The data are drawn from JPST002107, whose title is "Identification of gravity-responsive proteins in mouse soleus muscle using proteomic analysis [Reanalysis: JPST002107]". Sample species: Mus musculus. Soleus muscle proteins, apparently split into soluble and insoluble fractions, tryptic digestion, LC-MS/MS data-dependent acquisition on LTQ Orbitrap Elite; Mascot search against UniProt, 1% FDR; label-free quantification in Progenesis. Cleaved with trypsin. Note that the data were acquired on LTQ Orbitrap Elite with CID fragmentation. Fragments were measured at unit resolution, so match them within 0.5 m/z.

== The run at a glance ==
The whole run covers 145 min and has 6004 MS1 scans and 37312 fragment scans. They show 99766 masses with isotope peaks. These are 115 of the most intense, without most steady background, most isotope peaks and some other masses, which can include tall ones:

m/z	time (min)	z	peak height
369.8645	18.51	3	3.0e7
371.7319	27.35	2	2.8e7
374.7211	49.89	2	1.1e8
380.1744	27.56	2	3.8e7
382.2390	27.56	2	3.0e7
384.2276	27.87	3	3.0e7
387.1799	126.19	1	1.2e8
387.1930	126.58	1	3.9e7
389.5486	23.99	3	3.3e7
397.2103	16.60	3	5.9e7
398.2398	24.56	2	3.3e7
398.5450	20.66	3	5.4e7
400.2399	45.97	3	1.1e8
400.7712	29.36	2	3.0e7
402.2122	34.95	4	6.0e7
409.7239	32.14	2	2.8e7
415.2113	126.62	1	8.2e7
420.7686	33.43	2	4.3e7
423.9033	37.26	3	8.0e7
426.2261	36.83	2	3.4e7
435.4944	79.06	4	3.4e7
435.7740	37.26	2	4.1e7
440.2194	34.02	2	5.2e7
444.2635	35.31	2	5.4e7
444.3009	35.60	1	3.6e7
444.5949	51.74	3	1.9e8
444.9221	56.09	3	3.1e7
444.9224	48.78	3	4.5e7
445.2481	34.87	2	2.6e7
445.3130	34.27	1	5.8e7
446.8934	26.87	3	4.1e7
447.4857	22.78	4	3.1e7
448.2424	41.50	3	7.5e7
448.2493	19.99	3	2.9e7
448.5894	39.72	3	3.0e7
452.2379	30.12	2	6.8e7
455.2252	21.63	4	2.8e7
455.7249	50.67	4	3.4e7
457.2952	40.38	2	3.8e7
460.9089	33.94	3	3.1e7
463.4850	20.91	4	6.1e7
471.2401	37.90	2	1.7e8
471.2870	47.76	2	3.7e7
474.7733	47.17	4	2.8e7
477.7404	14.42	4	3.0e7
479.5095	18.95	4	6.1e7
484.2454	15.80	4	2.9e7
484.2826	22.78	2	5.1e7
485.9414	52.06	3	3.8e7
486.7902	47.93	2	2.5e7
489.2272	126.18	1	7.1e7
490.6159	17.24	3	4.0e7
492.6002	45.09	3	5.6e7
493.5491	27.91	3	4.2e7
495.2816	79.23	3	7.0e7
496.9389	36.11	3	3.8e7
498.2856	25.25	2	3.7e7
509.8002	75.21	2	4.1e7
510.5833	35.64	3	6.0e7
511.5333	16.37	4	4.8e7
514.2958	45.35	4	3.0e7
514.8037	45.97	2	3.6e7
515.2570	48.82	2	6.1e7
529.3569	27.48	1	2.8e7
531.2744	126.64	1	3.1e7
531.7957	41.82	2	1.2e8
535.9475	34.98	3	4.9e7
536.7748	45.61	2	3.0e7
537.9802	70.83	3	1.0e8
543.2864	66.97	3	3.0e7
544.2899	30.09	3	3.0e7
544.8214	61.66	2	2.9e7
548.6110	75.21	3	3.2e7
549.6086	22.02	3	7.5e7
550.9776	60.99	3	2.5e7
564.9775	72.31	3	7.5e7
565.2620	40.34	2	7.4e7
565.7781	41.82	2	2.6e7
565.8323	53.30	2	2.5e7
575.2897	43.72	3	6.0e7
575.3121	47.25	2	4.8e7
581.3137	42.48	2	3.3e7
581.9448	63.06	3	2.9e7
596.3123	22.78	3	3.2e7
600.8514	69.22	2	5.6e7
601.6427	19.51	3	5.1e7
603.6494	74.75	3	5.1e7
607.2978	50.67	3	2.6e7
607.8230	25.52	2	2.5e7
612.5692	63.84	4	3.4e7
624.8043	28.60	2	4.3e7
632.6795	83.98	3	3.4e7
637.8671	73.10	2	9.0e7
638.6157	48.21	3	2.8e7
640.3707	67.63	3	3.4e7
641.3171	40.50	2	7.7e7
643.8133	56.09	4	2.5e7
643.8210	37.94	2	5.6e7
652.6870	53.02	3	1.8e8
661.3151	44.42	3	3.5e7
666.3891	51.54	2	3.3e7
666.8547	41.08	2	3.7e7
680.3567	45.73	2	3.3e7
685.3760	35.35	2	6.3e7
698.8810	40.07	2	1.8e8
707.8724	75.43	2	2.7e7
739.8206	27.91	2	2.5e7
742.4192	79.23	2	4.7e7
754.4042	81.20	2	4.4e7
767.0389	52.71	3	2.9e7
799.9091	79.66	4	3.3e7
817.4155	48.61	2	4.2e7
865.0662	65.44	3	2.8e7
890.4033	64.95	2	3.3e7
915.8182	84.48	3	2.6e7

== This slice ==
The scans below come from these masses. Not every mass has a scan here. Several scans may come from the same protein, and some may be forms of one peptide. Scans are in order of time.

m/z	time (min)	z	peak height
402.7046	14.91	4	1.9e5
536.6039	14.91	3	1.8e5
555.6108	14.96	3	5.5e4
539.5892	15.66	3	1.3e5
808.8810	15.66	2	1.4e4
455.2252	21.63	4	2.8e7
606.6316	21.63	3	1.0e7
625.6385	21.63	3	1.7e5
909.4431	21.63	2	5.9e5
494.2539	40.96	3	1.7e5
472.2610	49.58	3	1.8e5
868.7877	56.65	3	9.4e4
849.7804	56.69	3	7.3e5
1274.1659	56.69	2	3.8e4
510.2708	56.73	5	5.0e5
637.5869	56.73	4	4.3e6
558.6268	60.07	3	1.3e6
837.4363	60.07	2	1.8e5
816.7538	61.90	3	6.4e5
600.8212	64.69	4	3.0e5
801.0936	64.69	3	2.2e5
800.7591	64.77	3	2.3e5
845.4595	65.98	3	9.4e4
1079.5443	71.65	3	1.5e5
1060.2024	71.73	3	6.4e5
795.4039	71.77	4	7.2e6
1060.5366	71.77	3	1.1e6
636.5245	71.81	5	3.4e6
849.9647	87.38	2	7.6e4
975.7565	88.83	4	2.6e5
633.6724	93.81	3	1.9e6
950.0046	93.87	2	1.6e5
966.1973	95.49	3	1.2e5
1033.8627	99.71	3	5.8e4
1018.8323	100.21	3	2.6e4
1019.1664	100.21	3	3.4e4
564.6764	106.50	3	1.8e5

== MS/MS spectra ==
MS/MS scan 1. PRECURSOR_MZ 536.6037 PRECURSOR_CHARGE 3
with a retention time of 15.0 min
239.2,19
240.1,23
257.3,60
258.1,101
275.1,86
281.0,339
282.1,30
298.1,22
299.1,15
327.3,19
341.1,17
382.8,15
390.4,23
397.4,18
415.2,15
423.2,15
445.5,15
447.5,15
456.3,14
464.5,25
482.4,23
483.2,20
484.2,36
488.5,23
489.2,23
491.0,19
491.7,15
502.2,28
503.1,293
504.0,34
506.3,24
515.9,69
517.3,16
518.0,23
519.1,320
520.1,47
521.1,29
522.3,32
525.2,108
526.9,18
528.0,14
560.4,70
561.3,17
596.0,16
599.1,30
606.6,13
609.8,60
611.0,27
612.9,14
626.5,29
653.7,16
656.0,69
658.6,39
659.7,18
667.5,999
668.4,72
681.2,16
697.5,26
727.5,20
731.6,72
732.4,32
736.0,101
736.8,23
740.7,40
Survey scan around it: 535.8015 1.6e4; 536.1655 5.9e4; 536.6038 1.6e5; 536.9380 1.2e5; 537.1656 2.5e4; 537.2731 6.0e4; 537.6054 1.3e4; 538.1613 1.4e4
Peak labels: 258.1 y_2-NH3 | 275.1 y_2 | 298.1 b_2 | 489.2 y_4 | 525.2 b_4 | 560.4 b_10++ | 609.8 b_11++ | 656.0 y_12++ | 667.5 b_12++ | 736.0 y_13++
Best hit: HC[Carbamidomethyl]VKGVTEAHVDQK, 0.99

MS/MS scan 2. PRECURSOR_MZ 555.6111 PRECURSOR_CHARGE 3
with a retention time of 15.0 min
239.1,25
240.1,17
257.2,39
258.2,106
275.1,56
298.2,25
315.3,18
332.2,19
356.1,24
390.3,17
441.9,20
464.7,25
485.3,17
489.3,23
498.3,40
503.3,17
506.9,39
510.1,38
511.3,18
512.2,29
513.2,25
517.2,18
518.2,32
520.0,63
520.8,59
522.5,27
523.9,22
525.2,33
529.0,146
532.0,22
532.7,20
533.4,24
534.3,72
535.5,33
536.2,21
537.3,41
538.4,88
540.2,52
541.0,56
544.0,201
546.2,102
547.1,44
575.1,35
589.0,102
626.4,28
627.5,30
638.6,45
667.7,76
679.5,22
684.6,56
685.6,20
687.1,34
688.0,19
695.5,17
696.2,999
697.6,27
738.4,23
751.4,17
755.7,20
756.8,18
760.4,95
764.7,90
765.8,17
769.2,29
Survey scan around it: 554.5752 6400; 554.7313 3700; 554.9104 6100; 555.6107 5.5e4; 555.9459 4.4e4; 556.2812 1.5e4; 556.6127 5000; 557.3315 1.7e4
Peak labels: 258.2 y_2-NH3 | 275.1 y_2 | 298.2 b_2 | 489.3 y_4 | 589.0 b_10++ | 696.2 b_12++ | 738.4 b_6 | 764.7 y_13++
Best hit: HC[Carbamidomethyl]VK[Carbamidomethyl]GVTEAHVDQK, 0.40 or HC[Carbamidomethyl]VKGVTE[Carbamidomethyl]AHVDQK, 0.20
Localization is not certain.

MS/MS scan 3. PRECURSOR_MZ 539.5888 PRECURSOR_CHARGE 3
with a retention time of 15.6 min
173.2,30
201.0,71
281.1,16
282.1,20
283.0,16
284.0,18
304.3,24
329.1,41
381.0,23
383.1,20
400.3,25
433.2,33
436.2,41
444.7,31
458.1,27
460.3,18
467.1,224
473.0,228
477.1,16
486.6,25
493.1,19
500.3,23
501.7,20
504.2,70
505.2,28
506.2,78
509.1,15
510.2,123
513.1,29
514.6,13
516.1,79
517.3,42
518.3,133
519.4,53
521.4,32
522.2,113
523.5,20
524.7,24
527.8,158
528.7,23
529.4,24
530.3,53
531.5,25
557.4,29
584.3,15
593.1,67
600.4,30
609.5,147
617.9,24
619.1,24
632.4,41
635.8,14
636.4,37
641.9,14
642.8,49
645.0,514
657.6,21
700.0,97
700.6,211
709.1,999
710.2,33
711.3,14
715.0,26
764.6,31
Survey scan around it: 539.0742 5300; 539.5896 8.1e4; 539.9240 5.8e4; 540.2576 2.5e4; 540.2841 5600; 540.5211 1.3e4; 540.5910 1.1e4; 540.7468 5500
Peak labels: 173.2 a_2 | 201.0 b_2 | 304.3 y_2 | 329.1 b_3 | 400.3 b_4 | 433.2 y_3 | 444.7 y_7++ | 473.0 y_12+++ | 504.2 y_4 | 505.2 y_4 isotope | 510.2 y_13-H2O+++ or y_13-NH3+++ | 557.4 b_10++ | 609.5 y_10++ | 632.4 y_5 | 645.0 y_11++ | 700.0 y_12-H2O++ | 709.1 y_12++
Best hit: AEQAEAEQKQAEER, 0.99

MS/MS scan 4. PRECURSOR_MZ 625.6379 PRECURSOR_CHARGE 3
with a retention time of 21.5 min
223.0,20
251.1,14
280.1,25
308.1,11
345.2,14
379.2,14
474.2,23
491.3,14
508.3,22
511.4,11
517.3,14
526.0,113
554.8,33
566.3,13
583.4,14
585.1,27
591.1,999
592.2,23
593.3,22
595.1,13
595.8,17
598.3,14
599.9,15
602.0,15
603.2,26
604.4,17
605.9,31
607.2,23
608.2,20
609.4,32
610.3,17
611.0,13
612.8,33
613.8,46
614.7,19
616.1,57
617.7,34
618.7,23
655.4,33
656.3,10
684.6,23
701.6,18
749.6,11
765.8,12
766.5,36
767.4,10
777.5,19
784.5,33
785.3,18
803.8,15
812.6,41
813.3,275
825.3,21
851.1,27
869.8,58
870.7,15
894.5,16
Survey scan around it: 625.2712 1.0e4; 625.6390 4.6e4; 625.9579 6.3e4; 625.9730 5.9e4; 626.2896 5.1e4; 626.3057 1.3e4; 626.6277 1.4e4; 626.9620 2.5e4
Peak labels: 280.1 a_2 | 474.2 y_4 | 508.3 b_4 | 526.0 y_8++ | 603.2 y_5 | 684.6 y_11++ | 766.5 y_6 | 767.4 y_6 isotope | 784.5 y_13++ | 825.3 b_7 | 851.1 b_14++
Best hit: [Carbamidomethyl]-HIAEDSDRKYEEVAR, 0.25 or HIAE[Carbamidomethyl]DSDRKYEEVAR, 0.20 or HIAEDSD[Carbamidomethyl]RKYEEVAR, 0.15 or H[Carbamidomethyl]IAEDSDRKYEEVAR, 0.10
Localization is not certain.

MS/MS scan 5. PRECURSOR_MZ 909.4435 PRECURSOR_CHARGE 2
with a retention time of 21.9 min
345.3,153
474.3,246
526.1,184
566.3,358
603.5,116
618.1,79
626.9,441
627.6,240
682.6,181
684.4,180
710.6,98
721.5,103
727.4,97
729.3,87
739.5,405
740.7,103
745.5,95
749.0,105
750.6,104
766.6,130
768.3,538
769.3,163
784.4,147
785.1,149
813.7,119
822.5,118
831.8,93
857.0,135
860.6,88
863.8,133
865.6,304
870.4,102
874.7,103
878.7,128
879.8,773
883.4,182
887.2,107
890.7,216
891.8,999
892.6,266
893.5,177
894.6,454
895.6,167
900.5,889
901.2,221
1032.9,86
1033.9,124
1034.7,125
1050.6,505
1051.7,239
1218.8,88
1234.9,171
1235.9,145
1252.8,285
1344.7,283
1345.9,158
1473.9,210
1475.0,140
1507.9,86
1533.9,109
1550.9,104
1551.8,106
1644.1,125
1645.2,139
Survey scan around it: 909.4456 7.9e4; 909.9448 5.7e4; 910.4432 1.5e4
Peak labels: 345.3 y_3 | 474.3 y_4 | 526.1 y_8++ | 566.3 b_5 | 603.5 y_5 | 618.1 y_10-H2O++ | 626.9 y_10++ | 684.4 y_11++ | 749.0 y_12++ | 766.6 y_6 | 768.3 b_7 | 769.3 b_7 isotope | 784.4 y_13++ | 822.5 b_14++ | 894.6 y_7 | 895.6 y_7 isotope | 900.5 parent-H2O++ | 1050.6 y_8 | 1051.7 y_8 isotope | 1252.8 y_10 | 1344.7 b_11 | 1345.9 b_11 isotope
Best hit: HIAEDSDRKYEEVAR, 0.99

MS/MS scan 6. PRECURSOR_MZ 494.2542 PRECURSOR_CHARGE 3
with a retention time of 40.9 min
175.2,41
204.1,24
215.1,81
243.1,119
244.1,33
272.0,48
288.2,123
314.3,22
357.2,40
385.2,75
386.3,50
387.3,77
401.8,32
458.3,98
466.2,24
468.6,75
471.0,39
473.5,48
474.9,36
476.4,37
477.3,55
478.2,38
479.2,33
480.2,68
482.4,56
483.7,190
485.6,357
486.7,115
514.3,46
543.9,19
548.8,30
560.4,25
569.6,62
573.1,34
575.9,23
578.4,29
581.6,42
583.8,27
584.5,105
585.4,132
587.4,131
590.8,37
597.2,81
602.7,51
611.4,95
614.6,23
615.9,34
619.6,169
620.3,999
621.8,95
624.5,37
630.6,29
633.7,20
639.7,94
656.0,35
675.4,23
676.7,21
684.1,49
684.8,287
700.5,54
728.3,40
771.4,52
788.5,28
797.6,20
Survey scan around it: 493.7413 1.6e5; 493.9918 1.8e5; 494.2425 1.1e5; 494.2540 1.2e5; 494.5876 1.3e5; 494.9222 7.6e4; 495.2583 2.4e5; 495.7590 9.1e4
Peak labels: 204.1 y_2 | 215.1 a_2 | 243.1 b_2 | 314.3 b_3 | 385.2 b_4 | 548.8 y_9++ | 584.5 y_10++ | 620.3 y_11++ | 639.7 b_11++ | 684.8 y_12++
Best hit: IEAAC[Carbamidomethyl]FATIK[Carbamidomethyl]DGK, 0.50 or IEAAC[Carbamidomethyl]FATIKD[Carbamidomethyl]GK, 0.15
Localization is not certain.

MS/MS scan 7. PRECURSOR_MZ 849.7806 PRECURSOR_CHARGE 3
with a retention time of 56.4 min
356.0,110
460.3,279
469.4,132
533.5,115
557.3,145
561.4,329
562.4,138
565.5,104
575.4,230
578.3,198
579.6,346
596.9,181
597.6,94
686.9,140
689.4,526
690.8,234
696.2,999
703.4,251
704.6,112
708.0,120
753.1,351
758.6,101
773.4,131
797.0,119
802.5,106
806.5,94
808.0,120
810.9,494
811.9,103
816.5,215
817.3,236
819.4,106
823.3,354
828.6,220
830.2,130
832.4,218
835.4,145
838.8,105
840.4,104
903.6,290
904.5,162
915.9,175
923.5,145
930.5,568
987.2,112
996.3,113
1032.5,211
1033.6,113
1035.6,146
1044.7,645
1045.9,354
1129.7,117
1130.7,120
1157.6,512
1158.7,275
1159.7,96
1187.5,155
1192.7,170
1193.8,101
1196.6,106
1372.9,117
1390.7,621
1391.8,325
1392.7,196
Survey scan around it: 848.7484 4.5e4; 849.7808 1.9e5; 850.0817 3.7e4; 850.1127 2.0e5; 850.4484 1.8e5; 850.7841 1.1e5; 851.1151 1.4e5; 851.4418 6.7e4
Peak labels: 460.3 y_4 | 561.4 b_5 | 562.4 b_5 isotope | 575.4 y_5 | 579.6 b_10++ | 596.9 y_10++ | 689.4 b_6 | 696.2 y_12++ | 703.4 y_6 | 704.6 y_6 isotope | 758.6 b_13++ | 816.5 y_7 | 823.3 b_14++ | 903.6 y_8 | 904.5 y_8 isotope | 923.5 b_16++ | 987.2 b_17++ | 1032.5 y_9 | 1033.6 y_9 isotope | 1035.6 b_18-H2O++ | 1044.7 b_18++ | 1157.6 b_10 | 1158.7 b_10 isotope | 1192.7 y_10 | 1193.8 y_10 isotope | 1390.7 y_12 | 1391.8 y_12 isotope
Best hit: RYAGLKPEELPTC[Carbamidomethyl]ESLKDTIAR, 0.99

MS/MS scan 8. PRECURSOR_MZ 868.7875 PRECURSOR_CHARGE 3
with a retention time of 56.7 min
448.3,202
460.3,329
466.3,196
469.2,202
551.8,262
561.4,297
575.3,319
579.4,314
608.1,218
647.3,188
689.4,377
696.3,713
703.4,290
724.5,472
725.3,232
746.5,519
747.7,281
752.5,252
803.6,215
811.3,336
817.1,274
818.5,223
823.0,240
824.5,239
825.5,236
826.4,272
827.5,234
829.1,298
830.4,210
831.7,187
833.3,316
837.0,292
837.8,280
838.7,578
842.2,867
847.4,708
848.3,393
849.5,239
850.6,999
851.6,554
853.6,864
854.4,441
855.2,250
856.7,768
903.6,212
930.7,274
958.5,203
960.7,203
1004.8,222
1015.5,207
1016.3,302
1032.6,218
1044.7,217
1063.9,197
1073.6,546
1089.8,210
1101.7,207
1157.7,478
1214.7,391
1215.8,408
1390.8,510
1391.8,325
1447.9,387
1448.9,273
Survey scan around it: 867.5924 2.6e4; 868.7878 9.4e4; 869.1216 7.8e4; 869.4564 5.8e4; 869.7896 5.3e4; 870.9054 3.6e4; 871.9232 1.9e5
Peak labels: 448.3 b_4 | 460.3 y_4 | 561.4 b_5 | 575.3 y_5 | 608.1 b_10++ | 647.3 y_11++ | 689.4 b_6 | 696.3 y_12++ | 703.4 y_6 | 752.5 y_13++ | 817.1 y_14++ or y_21+++ | 903.6 y_8 | 958.5 y_16++ | 1015.5 b_17++ or y_9-NH3 | 1032.6 y_9 | 1101.7 b_9 | 1214.7 b_10 | 1215.8 b_21++ | 1390.8 y_12 | 1391.8 y_12 isotope
Best hit: RYAGLKPE[Carbamidomethyl]ELPTC[Carbamidomethyl]ESLKDTIAR, 0.30 or RYAGLK[Carbamidomethyl]PEELPTC[Carbamidomethyl]ESLKDTIAR, 0.15 or [Carbamidomethyl]-RYAGLKPEELPTC[Carbamidomethyl]ESLKDTIAR, 0.15 or RYAGLKPEE[Carbamidomethyl]LPTC[Carbamidomethyl]ESLKDTIAR, 0.10
Localization is not certain.

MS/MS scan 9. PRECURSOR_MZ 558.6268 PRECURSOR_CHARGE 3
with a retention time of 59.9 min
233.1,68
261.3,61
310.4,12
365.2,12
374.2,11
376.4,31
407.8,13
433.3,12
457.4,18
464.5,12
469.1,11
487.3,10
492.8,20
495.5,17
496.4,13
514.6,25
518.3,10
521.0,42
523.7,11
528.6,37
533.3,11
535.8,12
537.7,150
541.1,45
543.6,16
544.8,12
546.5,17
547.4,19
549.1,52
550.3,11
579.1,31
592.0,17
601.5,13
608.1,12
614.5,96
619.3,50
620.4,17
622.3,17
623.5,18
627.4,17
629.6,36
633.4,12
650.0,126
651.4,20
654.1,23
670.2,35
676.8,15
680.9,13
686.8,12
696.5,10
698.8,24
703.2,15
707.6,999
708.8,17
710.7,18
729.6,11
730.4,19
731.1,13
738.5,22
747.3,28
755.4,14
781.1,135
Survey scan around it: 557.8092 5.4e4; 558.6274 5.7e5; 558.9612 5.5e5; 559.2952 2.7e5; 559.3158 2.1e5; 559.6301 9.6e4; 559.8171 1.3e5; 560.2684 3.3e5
Peak labels: 233.1 a_2 | 261.3 b_2 | 376.4 b_3 | 528.6 b_10++ | 579.1 y_9++ | 614.5 y_10++ | 619.3 y_4 | 620.4 y_4 isotope | 650.0 y_11++ | 707.6 y_12++ | 747.3 y_5 | 781.1 y_13++
Best hit: IFDAAKAPIQWEER, 0.99

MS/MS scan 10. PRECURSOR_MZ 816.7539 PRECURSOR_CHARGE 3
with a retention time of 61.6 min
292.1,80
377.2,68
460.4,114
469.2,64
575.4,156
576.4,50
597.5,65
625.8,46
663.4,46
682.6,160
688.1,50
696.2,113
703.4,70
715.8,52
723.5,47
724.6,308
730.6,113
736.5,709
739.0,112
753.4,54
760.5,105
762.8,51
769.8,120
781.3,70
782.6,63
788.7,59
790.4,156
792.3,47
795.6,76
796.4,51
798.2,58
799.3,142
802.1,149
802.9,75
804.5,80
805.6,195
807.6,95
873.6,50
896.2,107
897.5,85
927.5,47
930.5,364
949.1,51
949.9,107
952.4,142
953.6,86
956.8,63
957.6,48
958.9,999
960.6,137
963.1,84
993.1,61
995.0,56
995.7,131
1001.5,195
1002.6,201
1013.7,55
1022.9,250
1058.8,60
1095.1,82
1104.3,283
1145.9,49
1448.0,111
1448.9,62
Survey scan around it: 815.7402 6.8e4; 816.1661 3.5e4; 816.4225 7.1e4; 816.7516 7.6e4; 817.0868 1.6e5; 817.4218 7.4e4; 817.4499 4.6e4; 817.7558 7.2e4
Relative to scan 7, this peptide measures about 99.08 Da lighter. The peaks in common include that scan's y_4 and y_5. Shifted by that mass, divided by the ion's charge: scan 7's b_18++ to 995.0 (b_17++ here).
Peak labels: 292.1 b_3 | 460.4 y_4 | 575.4 y_5 | 576.4 y_5 isotope | 724.6 y_12++ | 739.0 y_19+++ | 760.5 y_6 | 788.7 b_14++ | 873.6 y_7 | 958.9 y_16++ | 960.6 y_8 | 995.0 b_17++ | 1001.5 b_9 | 1013.7 y_17-H2O++ | 1022.9 y_17++
Best hit: YAGLKPEELPTC[Carbamidomethyl]ESLK[Carbamidomethyl]DTIAR, 0.70

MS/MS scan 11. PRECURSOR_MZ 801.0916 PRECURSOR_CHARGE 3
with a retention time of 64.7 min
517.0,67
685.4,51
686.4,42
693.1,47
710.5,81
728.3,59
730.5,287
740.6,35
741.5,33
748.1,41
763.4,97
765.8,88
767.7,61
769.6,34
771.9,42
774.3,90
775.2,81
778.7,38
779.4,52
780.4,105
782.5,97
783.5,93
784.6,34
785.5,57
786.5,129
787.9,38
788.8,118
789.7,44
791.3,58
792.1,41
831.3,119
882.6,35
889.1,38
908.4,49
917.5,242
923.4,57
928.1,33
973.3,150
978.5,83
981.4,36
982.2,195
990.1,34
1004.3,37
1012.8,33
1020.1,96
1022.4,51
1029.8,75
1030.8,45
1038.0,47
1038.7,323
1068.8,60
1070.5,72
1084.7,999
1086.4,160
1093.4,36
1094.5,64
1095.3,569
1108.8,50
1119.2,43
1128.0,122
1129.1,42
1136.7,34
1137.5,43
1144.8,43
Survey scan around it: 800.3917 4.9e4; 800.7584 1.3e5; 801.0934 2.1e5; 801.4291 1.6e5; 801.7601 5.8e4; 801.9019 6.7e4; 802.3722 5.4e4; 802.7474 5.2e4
Peak labels: nothing assigned
Best hit: unknown

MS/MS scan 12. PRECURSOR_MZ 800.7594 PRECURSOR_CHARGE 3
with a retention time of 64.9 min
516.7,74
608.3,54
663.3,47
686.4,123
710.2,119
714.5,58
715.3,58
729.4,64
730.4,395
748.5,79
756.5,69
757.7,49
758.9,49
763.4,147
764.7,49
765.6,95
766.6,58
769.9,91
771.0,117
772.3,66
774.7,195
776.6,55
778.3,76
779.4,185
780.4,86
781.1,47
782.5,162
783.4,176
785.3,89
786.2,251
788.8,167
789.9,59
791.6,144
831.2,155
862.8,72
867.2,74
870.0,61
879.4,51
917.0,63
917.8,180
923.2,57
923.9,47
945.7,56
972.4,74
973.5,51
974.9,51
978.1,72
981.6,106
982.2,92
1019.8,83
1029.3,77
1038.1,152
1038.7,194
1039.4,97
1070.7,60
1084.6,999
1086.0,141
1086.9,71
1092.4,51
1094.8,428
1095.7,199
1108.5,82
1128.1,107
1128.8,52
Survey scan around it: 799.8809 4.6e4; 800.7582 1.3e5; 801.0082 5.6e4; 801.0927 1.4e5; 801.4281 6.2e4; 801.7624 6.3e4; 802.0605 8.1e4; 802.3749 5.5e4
Peak labels: 710.2 y_12++ | 729.4 y_7-H2O | 730.4 y_19+++ or y_7-NH3 | 763.4 y_20+++ | 774.7 y_13++ | 831.2 y_14++ | 917.0 y_16++ | 981.6 y_17++ | 1019.8 b_18++ | 1038.1 y_18++ | 1084.6 b_19++ | 1094.8 y_19++ | 1128.1 b_20++
Best hit: LVIIEGDLERTEERAELAESK, 0.99

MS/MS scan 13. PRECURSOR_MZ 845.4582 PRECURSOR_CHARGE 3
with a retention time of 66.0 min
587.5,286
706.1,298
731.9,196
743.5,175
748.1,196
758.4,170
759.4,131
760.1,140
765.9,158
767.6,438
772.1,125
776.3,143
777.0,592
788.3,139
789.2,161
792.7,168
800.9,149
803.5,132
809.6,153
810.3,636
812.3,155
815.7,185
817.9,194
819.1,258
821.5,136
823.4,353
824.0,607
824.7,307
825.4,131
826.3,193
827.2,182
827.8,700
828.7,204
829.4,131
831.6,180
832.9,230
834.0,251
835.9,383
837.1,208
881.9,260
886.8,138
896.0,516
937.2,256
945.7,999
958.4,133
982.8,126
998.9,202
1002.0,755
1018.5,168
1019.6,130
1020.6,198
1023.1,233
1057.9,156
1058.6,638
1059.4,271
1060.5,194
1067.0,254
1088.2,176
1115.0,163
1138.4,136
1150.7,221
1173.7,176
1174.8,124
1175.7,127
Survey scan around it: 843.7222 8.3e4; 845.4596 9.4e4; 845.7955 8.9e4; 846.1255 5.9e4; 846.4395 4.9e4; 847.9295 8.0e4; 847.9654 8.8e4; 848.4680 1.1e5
Peak labels: nothing assigned
Best hit: no confident match

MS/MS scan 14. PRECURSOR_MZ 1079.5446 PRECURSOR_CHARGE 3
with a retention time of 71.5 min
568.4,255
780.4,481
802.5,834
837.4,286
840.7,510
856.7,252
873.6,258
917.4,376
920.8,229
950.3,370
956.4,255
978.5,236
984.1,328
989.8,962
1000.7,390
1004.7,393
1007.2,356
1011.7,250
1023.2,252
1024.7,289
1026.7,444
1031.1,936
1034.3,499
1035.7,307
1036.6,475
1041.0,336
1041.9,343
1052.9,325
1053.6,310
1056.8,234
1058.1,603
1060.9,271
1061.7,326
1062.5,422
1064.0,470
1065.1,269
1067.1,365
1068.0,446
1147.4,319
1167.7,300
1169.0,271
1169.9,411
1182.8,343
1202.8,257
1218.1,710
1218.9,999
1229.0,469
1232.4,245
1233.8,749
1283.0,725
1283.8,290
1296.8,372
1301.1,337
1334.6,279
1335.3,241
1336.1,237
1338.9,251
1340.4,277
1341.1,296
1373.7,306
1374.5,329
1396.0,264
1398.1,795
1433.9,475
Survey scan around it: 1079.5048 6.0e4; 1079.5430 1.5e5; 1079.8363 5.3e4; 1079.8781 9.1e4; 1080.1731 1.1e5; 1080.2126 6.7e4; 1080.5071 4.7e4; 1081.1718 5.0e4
Peak labels: nothing assigned
Best hit: unassigned

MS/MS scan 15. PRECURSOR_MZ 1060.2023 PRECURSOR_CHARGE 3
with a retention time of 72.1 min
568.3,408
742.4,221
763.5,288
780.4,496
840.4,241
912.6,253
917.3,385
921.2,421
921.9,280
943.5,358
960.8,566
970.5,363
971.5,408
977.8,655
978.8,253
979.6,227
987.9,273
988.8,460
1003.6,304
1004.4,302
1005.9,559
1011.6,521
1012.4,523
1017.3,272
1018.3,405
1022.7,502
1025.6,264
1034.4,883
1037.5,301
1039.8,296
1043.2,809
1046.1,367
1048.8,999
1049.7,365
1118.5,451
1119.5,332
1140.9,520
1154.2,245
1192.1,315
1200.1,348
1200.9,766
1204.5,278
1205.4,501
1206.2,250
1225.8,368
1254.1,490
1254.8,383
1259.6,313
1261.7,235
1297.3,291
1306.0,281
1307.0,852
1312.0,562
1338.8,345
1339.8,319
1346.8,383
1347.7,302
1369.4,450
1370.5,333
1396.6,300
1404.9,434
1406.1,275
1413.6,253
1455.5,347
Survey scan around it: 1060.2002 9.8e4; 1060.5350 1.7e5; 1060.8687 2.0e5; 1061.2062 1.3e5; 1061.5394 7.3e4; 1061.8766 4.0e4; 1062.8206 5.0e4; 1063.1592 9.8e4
Peak labels: 568.3 y_5 | 742.4 y_13++ | 780.4 y_7 | 917.3 b_17++ | 921.2 y_16++ | 943.5 y_8 | 960.8 b_18++ | 977.8 y_17++ | 987.9 b_27+++ | 1022.7 y_28+++ | 1034.4 y_18++ | 1118.5 b_21++ | 1140.9 y_20++ | 1200.1 b_22++ | 1204.5 y_21++ | 1225.8 b_12 | 1254.1 y_22++ | 1259.6 y_11 | 1297.3 b_24-H2O++ | 1306.0 b_24++ | 1312.0 y_23++ | 1338.8 b_13 | 1339.8 b_13 isotope | 1369.4 y_24++ | 1404.9 y_25++ | 1455.5 y_26++
Best hit: LGVTADDVKNVIIWGNHSSTQYPDVNHAK, 0.99

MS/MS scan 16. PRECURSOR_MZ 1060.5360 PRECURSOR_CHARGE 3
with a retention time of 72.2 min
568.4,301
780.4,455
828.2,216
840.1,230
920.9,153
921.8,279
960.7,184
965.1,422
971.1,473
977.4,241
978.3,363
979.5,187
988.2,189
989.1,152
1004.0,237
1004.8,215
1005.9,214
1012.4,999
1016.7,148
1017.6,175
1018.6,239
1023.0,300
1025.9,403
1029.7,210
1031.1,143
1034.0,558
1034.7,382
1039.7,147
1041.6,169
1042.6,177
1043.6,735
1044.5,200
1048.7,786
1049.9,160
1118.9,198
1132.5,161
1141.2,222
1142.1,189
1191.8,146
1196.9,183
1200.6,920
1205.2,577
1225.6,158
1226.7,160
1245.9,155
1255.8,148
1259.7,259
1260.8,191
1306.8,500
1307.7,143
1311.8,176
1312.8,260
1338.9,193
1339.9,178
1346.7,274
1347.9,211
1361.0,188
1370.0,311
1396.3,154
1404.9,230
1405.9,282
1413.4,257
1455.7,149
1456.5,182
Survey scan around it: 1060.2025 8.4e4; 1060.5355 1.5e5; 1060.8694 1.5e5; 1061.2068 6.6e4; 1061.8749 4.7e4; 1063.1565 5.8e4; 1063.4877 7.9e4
Against scan 15, the neutral mass is about 1.00 Da heavier. The peaks in common include scan 15's y_5, y_7, y_11, y_16++, y_17++, y_18++, y_20++ and y_26++.
Peak labels: 568.4 y_5 | 780.4 y_7 | 828.2 y_15++ | 920.9 y_16++ | 971.1 y_26+++ | 977.4 y_17++ | 1034.0 y_18++ | 1141.2 y_20++ | 1191.8 b_22-H2O++ | 1200.6 b_22++ | 1205.2 y_21++ | 1226.7 b_12 | 1259.7 y_11 | 1260.8 y_11 isotope | 1306.8 b_24++ | 1346.7 y_12 | 1347.9 y_12 isotope | 1370.0 y_24++ | 1413.4 b_26++ | 1455.7 y_26++
Best hit: LGVTADDVKN[Deamidated]VIIWGNHSSTQYPDVNHAK, 0.70 or LGVTADDVKNVIIWGN[Deamidated]HSSTQYPDVNHAK, 0.15 or LGVTADDVKNVIIWGNHSSTQ[Deamidated]YPDVNHAK, 0.05
Localization is not certain.

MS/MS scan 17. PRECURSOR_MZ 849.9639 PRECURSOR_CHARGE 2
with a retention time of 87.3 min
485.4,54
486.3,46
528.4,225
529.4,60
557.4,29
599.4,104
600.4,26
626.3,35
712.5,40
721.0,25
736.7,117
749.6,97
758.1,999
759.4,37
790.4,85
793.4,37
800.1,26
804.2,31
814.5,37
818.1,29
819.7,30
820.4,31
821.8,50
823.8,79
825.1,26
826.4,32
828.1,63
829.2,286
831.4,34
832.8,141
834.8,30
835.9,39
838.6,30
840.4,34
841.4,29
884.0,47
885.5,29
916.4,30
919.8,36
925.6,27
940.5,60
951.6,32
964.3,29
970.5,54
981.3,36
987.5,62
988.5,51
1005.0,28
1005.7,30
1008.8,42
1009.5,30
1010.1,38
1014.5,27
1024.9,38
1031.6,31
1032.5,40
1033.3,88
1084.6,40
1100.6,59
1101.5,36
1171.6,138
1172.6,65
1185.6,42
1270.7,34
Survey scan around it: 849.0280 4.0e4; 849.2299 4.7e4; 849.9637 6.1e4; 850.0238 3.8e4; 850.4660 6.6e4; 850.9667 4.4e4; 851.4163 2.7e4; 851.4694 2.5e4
Peak labels: 528.4 y_4 | 529.4 y_4 isotope | 599.4 y_5 | 600.4 y_5 isotope | 712.5 y_6 | 758.1 y_12++ | 840.4 b_7-H2O | 987.5 b_8 | 1084.6 y_9 | 1100.6 b_9 | 1101.5 b_9 isotope | 1171.6 b_10 | 1172.6 b_10 isotope | 1270.7 y_10
Best hit: ALPFWNEEIAPK[Carbamyl]IK, 0.60 or ALPFWNEEIAPKIK[Carbamyl], 0.30
Localization is not certain.

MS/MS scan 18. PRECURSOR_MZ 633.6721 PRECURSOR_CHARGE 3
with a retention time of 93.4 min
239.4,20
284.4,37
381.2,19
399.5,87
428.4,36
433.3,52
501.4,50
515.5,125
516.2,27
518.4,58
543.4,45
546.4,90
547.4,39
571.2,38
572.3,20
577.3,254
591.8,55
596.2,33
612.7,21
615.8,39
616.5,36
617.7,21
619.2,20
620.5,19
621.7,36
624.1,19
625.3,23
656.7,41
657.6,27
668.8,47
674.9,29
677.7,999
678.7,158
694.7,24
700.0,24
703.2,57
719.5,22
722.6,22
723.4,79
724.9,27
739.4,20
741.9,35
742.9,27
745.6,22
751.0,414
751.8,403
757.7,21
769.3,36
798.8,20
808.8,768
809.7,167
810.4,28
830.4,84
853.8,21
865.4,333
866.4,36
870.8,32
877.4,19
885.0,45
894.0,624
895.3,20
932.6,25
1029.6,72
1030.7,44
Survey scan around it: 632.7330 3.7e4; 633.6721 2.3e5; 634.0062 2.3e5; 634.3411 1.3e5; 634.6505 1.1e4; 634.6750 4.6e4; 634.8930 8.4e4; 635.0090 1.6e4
Peak labels: 399.5 b_4 | 428.4 y_4 | 515.5 y_9++ | 543.4 y_5 | 546.4 b_5 | 547.4 b_5 isotope | 577.3 y_15+++ | 677.7 y_12++ | 739.4 b_7-H2O | 751.0 y_13++ | 808.8 b_15++ or y_14++ | 865.4 y_15++ | 932.6 y_8 | 1029.6 y_9 | 1030.7 y_9 isotope
Best hit: LGLDFPNLPYLIDGSHK, 0.99

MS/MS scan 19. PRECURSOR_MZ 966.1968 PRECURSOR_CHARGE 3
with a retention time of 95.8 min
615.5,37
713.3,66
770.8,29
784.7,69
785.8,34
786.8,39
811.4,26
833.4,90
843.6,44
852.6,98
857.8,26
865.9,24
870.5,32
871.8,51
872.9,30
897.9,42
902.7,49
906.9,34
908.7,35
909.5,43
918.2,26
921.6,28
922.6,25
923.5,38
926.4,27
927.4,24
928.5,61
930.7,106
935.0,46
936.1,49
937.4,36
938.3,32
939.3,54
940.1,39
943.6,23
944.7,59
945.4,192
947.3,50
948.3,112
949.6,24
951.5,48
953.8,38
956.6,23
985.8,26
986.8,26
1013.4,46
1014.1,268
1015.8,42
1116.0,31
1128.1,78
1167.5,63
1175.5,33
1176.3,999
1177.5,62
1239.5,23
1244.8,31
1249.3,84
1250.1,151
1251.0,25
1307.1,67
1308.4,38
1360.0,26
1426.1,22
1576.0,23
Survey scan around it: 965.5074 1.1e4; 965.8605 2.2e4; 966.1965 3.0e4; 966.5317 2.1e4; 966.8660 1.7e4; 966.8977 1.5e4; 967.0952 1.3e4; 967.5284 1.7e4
Peak labels: 833.4 y_22+++ | 852.6 b_8-H2O | 870.5 b_8 | 1249.3 y_22++
Best hit: LGLDFPNLPYLIDGSHKITQSNAILR via the M+1 peak, 0.25 or LGLDFPNLPYLIDGSHKITQSN[Deamidated]AILR, 0.10 or LGLDFPNLPYLIDGSHKITQ[Deamidated]SNAILR, 0.10

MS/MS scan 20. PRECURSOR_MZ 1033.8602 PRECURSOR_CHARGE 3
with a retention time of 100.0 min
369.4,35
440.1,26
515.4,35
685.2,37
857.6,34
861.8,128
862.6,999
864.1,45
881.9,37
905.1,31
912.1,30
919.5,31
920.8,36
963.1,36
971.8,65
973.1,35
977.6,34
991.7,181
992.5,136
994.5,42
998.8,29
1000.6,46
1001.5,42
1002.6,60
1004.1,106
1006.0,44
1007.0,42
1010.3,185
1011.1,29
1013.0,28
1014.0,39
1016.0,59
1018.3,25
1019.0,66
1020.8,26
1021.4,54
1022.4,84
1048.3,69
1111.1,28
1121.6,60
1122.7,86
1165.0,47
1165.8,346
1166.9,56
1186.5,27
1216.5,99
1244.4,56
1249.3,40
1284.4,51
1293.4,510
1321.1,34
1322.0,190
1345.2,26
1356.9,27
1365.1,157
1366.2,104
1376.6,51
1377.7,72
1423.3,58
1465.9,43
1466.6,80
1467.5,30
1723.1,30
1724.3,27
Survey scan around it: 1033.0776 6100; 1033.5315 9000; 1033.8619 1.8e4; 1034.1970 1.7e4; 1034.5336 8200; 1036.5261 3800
Peak labels: 369.4 y_6++ | 440.1 b_5-H2O | 515.4 b_6 | 862.6 y_15++ | 991.7 y_18++ | 1002.6 b_21++ | 1004.1 b_11 or y_29-H2O+++ | 1010.3 y_29+++ | 1165.8 y_21++ | 1216.5 y_22++ | 1293.4 y_24++ | 1322.0 y_25++ | 1365.1 y_26++ | 1376.6 b_15 | 1466.6 y_28++
Best hit: APSDSGPGTSFLGSDPAWASN[Deamidated]LFVPLPVRR, 0.60 or APSDSGPGTSFLGSDPAWASNLFVPLPVRR via the M+1 peak, 0.15
Deamidation and a 13C precursor both add about 1 Da.

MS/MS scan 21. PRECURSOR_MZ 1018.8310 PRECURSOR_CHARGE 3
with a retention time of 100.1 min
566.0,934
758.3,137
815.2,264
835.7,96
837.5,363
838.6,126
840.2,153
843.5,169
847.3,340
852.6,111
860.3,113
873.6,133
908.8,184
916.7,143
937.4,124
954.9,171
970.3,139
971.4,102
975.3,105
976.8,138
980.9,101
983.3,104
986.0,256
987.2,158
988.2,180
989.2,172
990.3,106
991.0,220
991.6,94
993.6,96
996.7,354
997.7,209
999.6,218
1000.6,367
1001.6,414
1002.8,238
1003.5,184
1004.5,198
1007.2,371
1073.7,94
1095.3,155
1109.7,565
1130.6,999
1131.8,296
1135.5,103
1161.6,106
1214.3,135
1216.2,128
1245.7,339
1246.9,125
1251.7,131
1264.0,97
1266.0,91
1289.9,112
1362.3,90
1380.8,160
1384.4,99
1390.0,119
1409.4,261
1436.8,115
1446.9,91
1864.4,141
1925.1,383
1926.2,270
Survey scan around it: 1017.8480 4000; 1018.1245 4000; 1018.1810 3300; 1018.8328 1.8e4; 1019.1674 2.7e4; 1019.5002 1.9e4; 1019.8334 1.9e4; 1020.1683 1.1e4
Peak labels: 566.0 y_10++ | 815.2 b_15-H2O++ | 837.5 y_7 | 838.6 y_7 isotope | 843.5 b_8 | 991.6 y_17++ | 1073.7 b_10 | 1109.7 b_20++ | 1130.6 y_10 | 1214.3 y_21++ | 1245.7 y_11 | 1246.9 y_11 isotope | 1362.3 y_24++ | 1446.9 b_13 | 1925.1 b_17 | 1926.2 b_17 isotope
Best hit: LFAPAQSQDDPYLSIYDPPVPDFTVMK, 0.90

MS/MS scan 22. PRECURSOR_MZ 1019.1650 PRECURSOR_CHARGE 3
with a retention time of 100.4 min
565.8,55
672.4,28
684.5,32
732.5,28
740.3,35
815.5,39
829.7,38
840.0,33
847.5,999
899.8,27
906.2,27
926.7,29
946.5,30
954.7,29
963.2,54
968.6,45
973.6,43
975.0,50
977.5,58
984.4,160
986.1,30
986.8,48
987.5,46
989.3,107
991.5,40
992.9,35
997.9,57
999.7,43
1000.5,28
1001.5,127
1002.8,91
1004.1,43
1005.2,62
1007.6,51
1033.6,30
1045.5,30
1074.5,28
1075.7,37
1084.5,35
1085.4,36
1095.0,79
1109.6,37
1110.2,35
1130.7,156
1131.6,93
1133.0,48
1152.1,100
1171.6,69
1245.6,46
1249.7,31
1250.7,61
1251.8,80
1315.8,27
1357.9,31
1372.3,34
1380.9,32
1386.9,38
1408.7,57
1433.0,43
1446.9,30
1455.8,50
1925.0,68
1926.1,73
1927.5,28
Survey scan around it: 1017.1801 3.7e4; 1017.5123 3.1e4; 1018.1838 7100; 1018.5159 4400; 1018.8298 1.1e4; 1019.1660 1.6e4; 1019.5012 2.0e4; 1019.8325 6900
Peak labels: 740.3 y_6 | 963.2 b_17++ | 991.5 y_17++ | 1002.8 b_18-H2O++ | 1033.6 y_9 | 1109.6 b_20++ | 1130.7 y_10 | 1131.6 y_10 isotope | 1245.6 y_11 | 1408.7 y_12 | 1446.9 b_13 | 1925.0 b_17 | 1926.1 b_17 isotope
Best hit: LFAPAQSQDDPYLSIYDPPVPDFTVMK via the M+1 peak, 0.85

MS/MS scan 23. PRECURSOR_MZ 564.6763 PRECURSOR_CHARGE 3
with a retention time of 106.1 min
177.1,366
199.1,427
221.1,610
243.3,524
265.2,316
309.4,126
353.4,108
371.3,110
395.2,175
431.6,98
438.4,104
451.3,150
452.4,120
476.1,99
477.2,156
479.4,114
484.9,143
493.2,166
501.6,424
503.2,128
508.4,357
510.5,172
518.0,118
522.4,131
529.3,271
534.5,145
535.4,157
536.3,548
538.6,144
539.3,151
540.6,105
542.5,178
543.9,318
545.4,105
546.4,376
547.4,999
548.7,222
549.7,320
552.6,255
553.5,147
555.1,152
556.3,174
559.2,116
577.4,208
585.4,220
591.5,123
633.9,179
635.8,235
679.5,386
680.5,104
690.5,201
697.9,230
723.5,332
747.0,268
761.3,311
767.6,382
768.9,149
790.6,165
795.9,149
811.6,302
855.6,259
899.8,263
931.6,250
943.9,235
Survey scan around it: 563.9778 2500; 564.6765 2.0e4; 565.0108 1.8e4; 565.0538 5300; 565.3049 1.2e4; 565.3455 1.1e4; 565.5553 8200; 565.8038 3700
Peak labels: nothing assigned
Best hit: no reliable match

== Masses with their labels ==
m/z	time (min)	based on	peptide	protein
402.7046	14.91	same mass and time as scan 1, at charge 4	HC[Carbamidomethyl]VKGVTEAHVDQK	Gatd3
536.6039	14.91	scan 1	HC[Carbamidomethyl]VKGVTEAHVDQK	Gatd3
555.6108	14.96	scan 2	HC[Carbamidomethyl]VK[Carbamidomethyl]GVTEAHVDQK (only a guess)	Gatd3, if the peptide is right
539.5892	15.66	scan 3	AEQAEAEQKQAEER	Tpm3
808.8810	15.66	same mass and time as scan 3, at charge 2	AEQAEAEQKQAEER	Tpm3
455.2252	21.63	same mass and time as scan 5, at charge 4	HIAEDSDRKYEEVAR	Tpm2
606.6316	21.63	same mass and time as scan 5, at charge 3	HIAEDSDRKYEEVAR	Tpm2
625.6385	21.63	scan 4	[Carbamidomethyl]-HIAEDSDRKYEEVAR (only a guess)	Tpm2, if the peptide is right
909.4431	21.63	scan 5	HIAEDSDRKYEEVAR	Tpm2
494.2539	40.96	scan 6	IEAAC[Carbamidomethyl]FATIK[Carbamidomethyl]DGK (only a guess)	Idh3a, if the peptide is right
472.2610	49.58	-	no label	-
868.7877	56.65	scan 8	RYAGLKPE[Carbamidomethyl]ELPTC[Carbamidomethyl]ESLKDTIAR (only a guess)	Pgam2, if the peptide is right
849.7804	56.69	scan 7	RYAGLKPEELPTC[Carbamidomethyl]ESLKDTIAR	Pgam2
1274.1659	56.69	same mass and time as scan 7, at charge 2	RYAGLKPEELPTC[Carbamidomethyl]ESLKDTIAR	Pgam2
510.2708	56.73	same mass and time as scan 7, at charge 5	RYAGLKPEELPTC[Carbamidomethyl]ESLKDTIAR	Pgam2
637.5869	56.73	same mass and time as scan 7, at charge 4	RYAGLKPEELPTC[Carbamidomethyl]ESLKDTIAR	Pgam2
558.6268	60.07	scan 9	IFDAAKAPIQWEER	Idh3a
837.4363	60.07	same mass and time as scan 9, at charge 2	IFDAAKAPIQWEER	Idh3a
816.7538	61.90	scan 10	YAGLKPEELPTC[Carbamidomethyl]ESLK[Carbamidomethyl]DTIAR (uncertain)	Pgam2, if the peptide is right
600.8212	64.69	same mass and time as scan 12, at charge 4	LVIIEGDLERTEERAELAESK	Tpm3
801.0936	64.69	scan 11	no label	-
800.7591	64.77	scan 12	LVIIEGDLERTEERAELAESK	Tpm3
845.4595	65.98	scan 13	no label	-
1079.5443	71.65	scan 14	no label	-
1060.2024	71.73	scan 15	LGVTADDVKNVIIWGNHSSTQYPDVNHAK	Mdh1
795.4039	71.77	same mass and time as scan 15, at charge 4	LGVTADDVKNVIIWGNHSSTQYPDVNHAK	Mdh1
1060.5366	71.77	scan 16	LGVTADDVKN[Deamidated]VIIWGNHSSTQYPDVNHAK (site uncertain)	Mdh1
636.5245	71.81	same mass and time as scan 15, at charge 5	LGVTADDVKNVIIWGNHSSTQYPDVNHAK	Mdh1
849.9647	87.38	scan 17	ALPFWNEEIAPK[Carbamyl]IK (site uncertain)	Pgam2
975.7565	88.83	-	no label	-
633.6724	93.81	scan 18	LGLDFPNLPYLIDGSHK	Gstm1 (or a close relative)
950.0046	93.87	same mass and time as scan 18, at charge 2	LGLDFPNLPYLIDGSHK	Gstm1 (or a close relative)
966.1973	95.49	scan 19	LGLDFPNLPYLIDGSHKITQSNAILR via the M+1 peak (only a guess)	Gstm1 (or a close relative), if the peptide is right
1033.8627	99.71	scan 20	APSDSGPGTSFLGSDPAWASN[Deamidated]LFVPLPVRR (uncertain)	Phyhd1, if the peptide is right
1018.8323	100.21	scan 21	LFAPAQSQDDPYLSIYDPPVPDFTVMK	Mpi
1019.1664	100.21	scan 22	LFAPAQSQDDPYLSIYDPPVPDFTVMK via the M+1 peak	Mpi
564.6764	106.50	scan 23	no label	-

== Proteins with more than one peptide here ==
- Scans 3 and 12: 2 peptides of Tropomyosin alpha-3 chain (Tpm3, P21107). These scans cover residues 23-36 and 170-190 of its 285 residues.
- Scans 7 and 17: 2 peptides of Phosphoglycerate mutase 2 (Pgam2, O70250). These scans cover residues 141-176 of its 253 residues. Scans 8 and 10 may belong here too.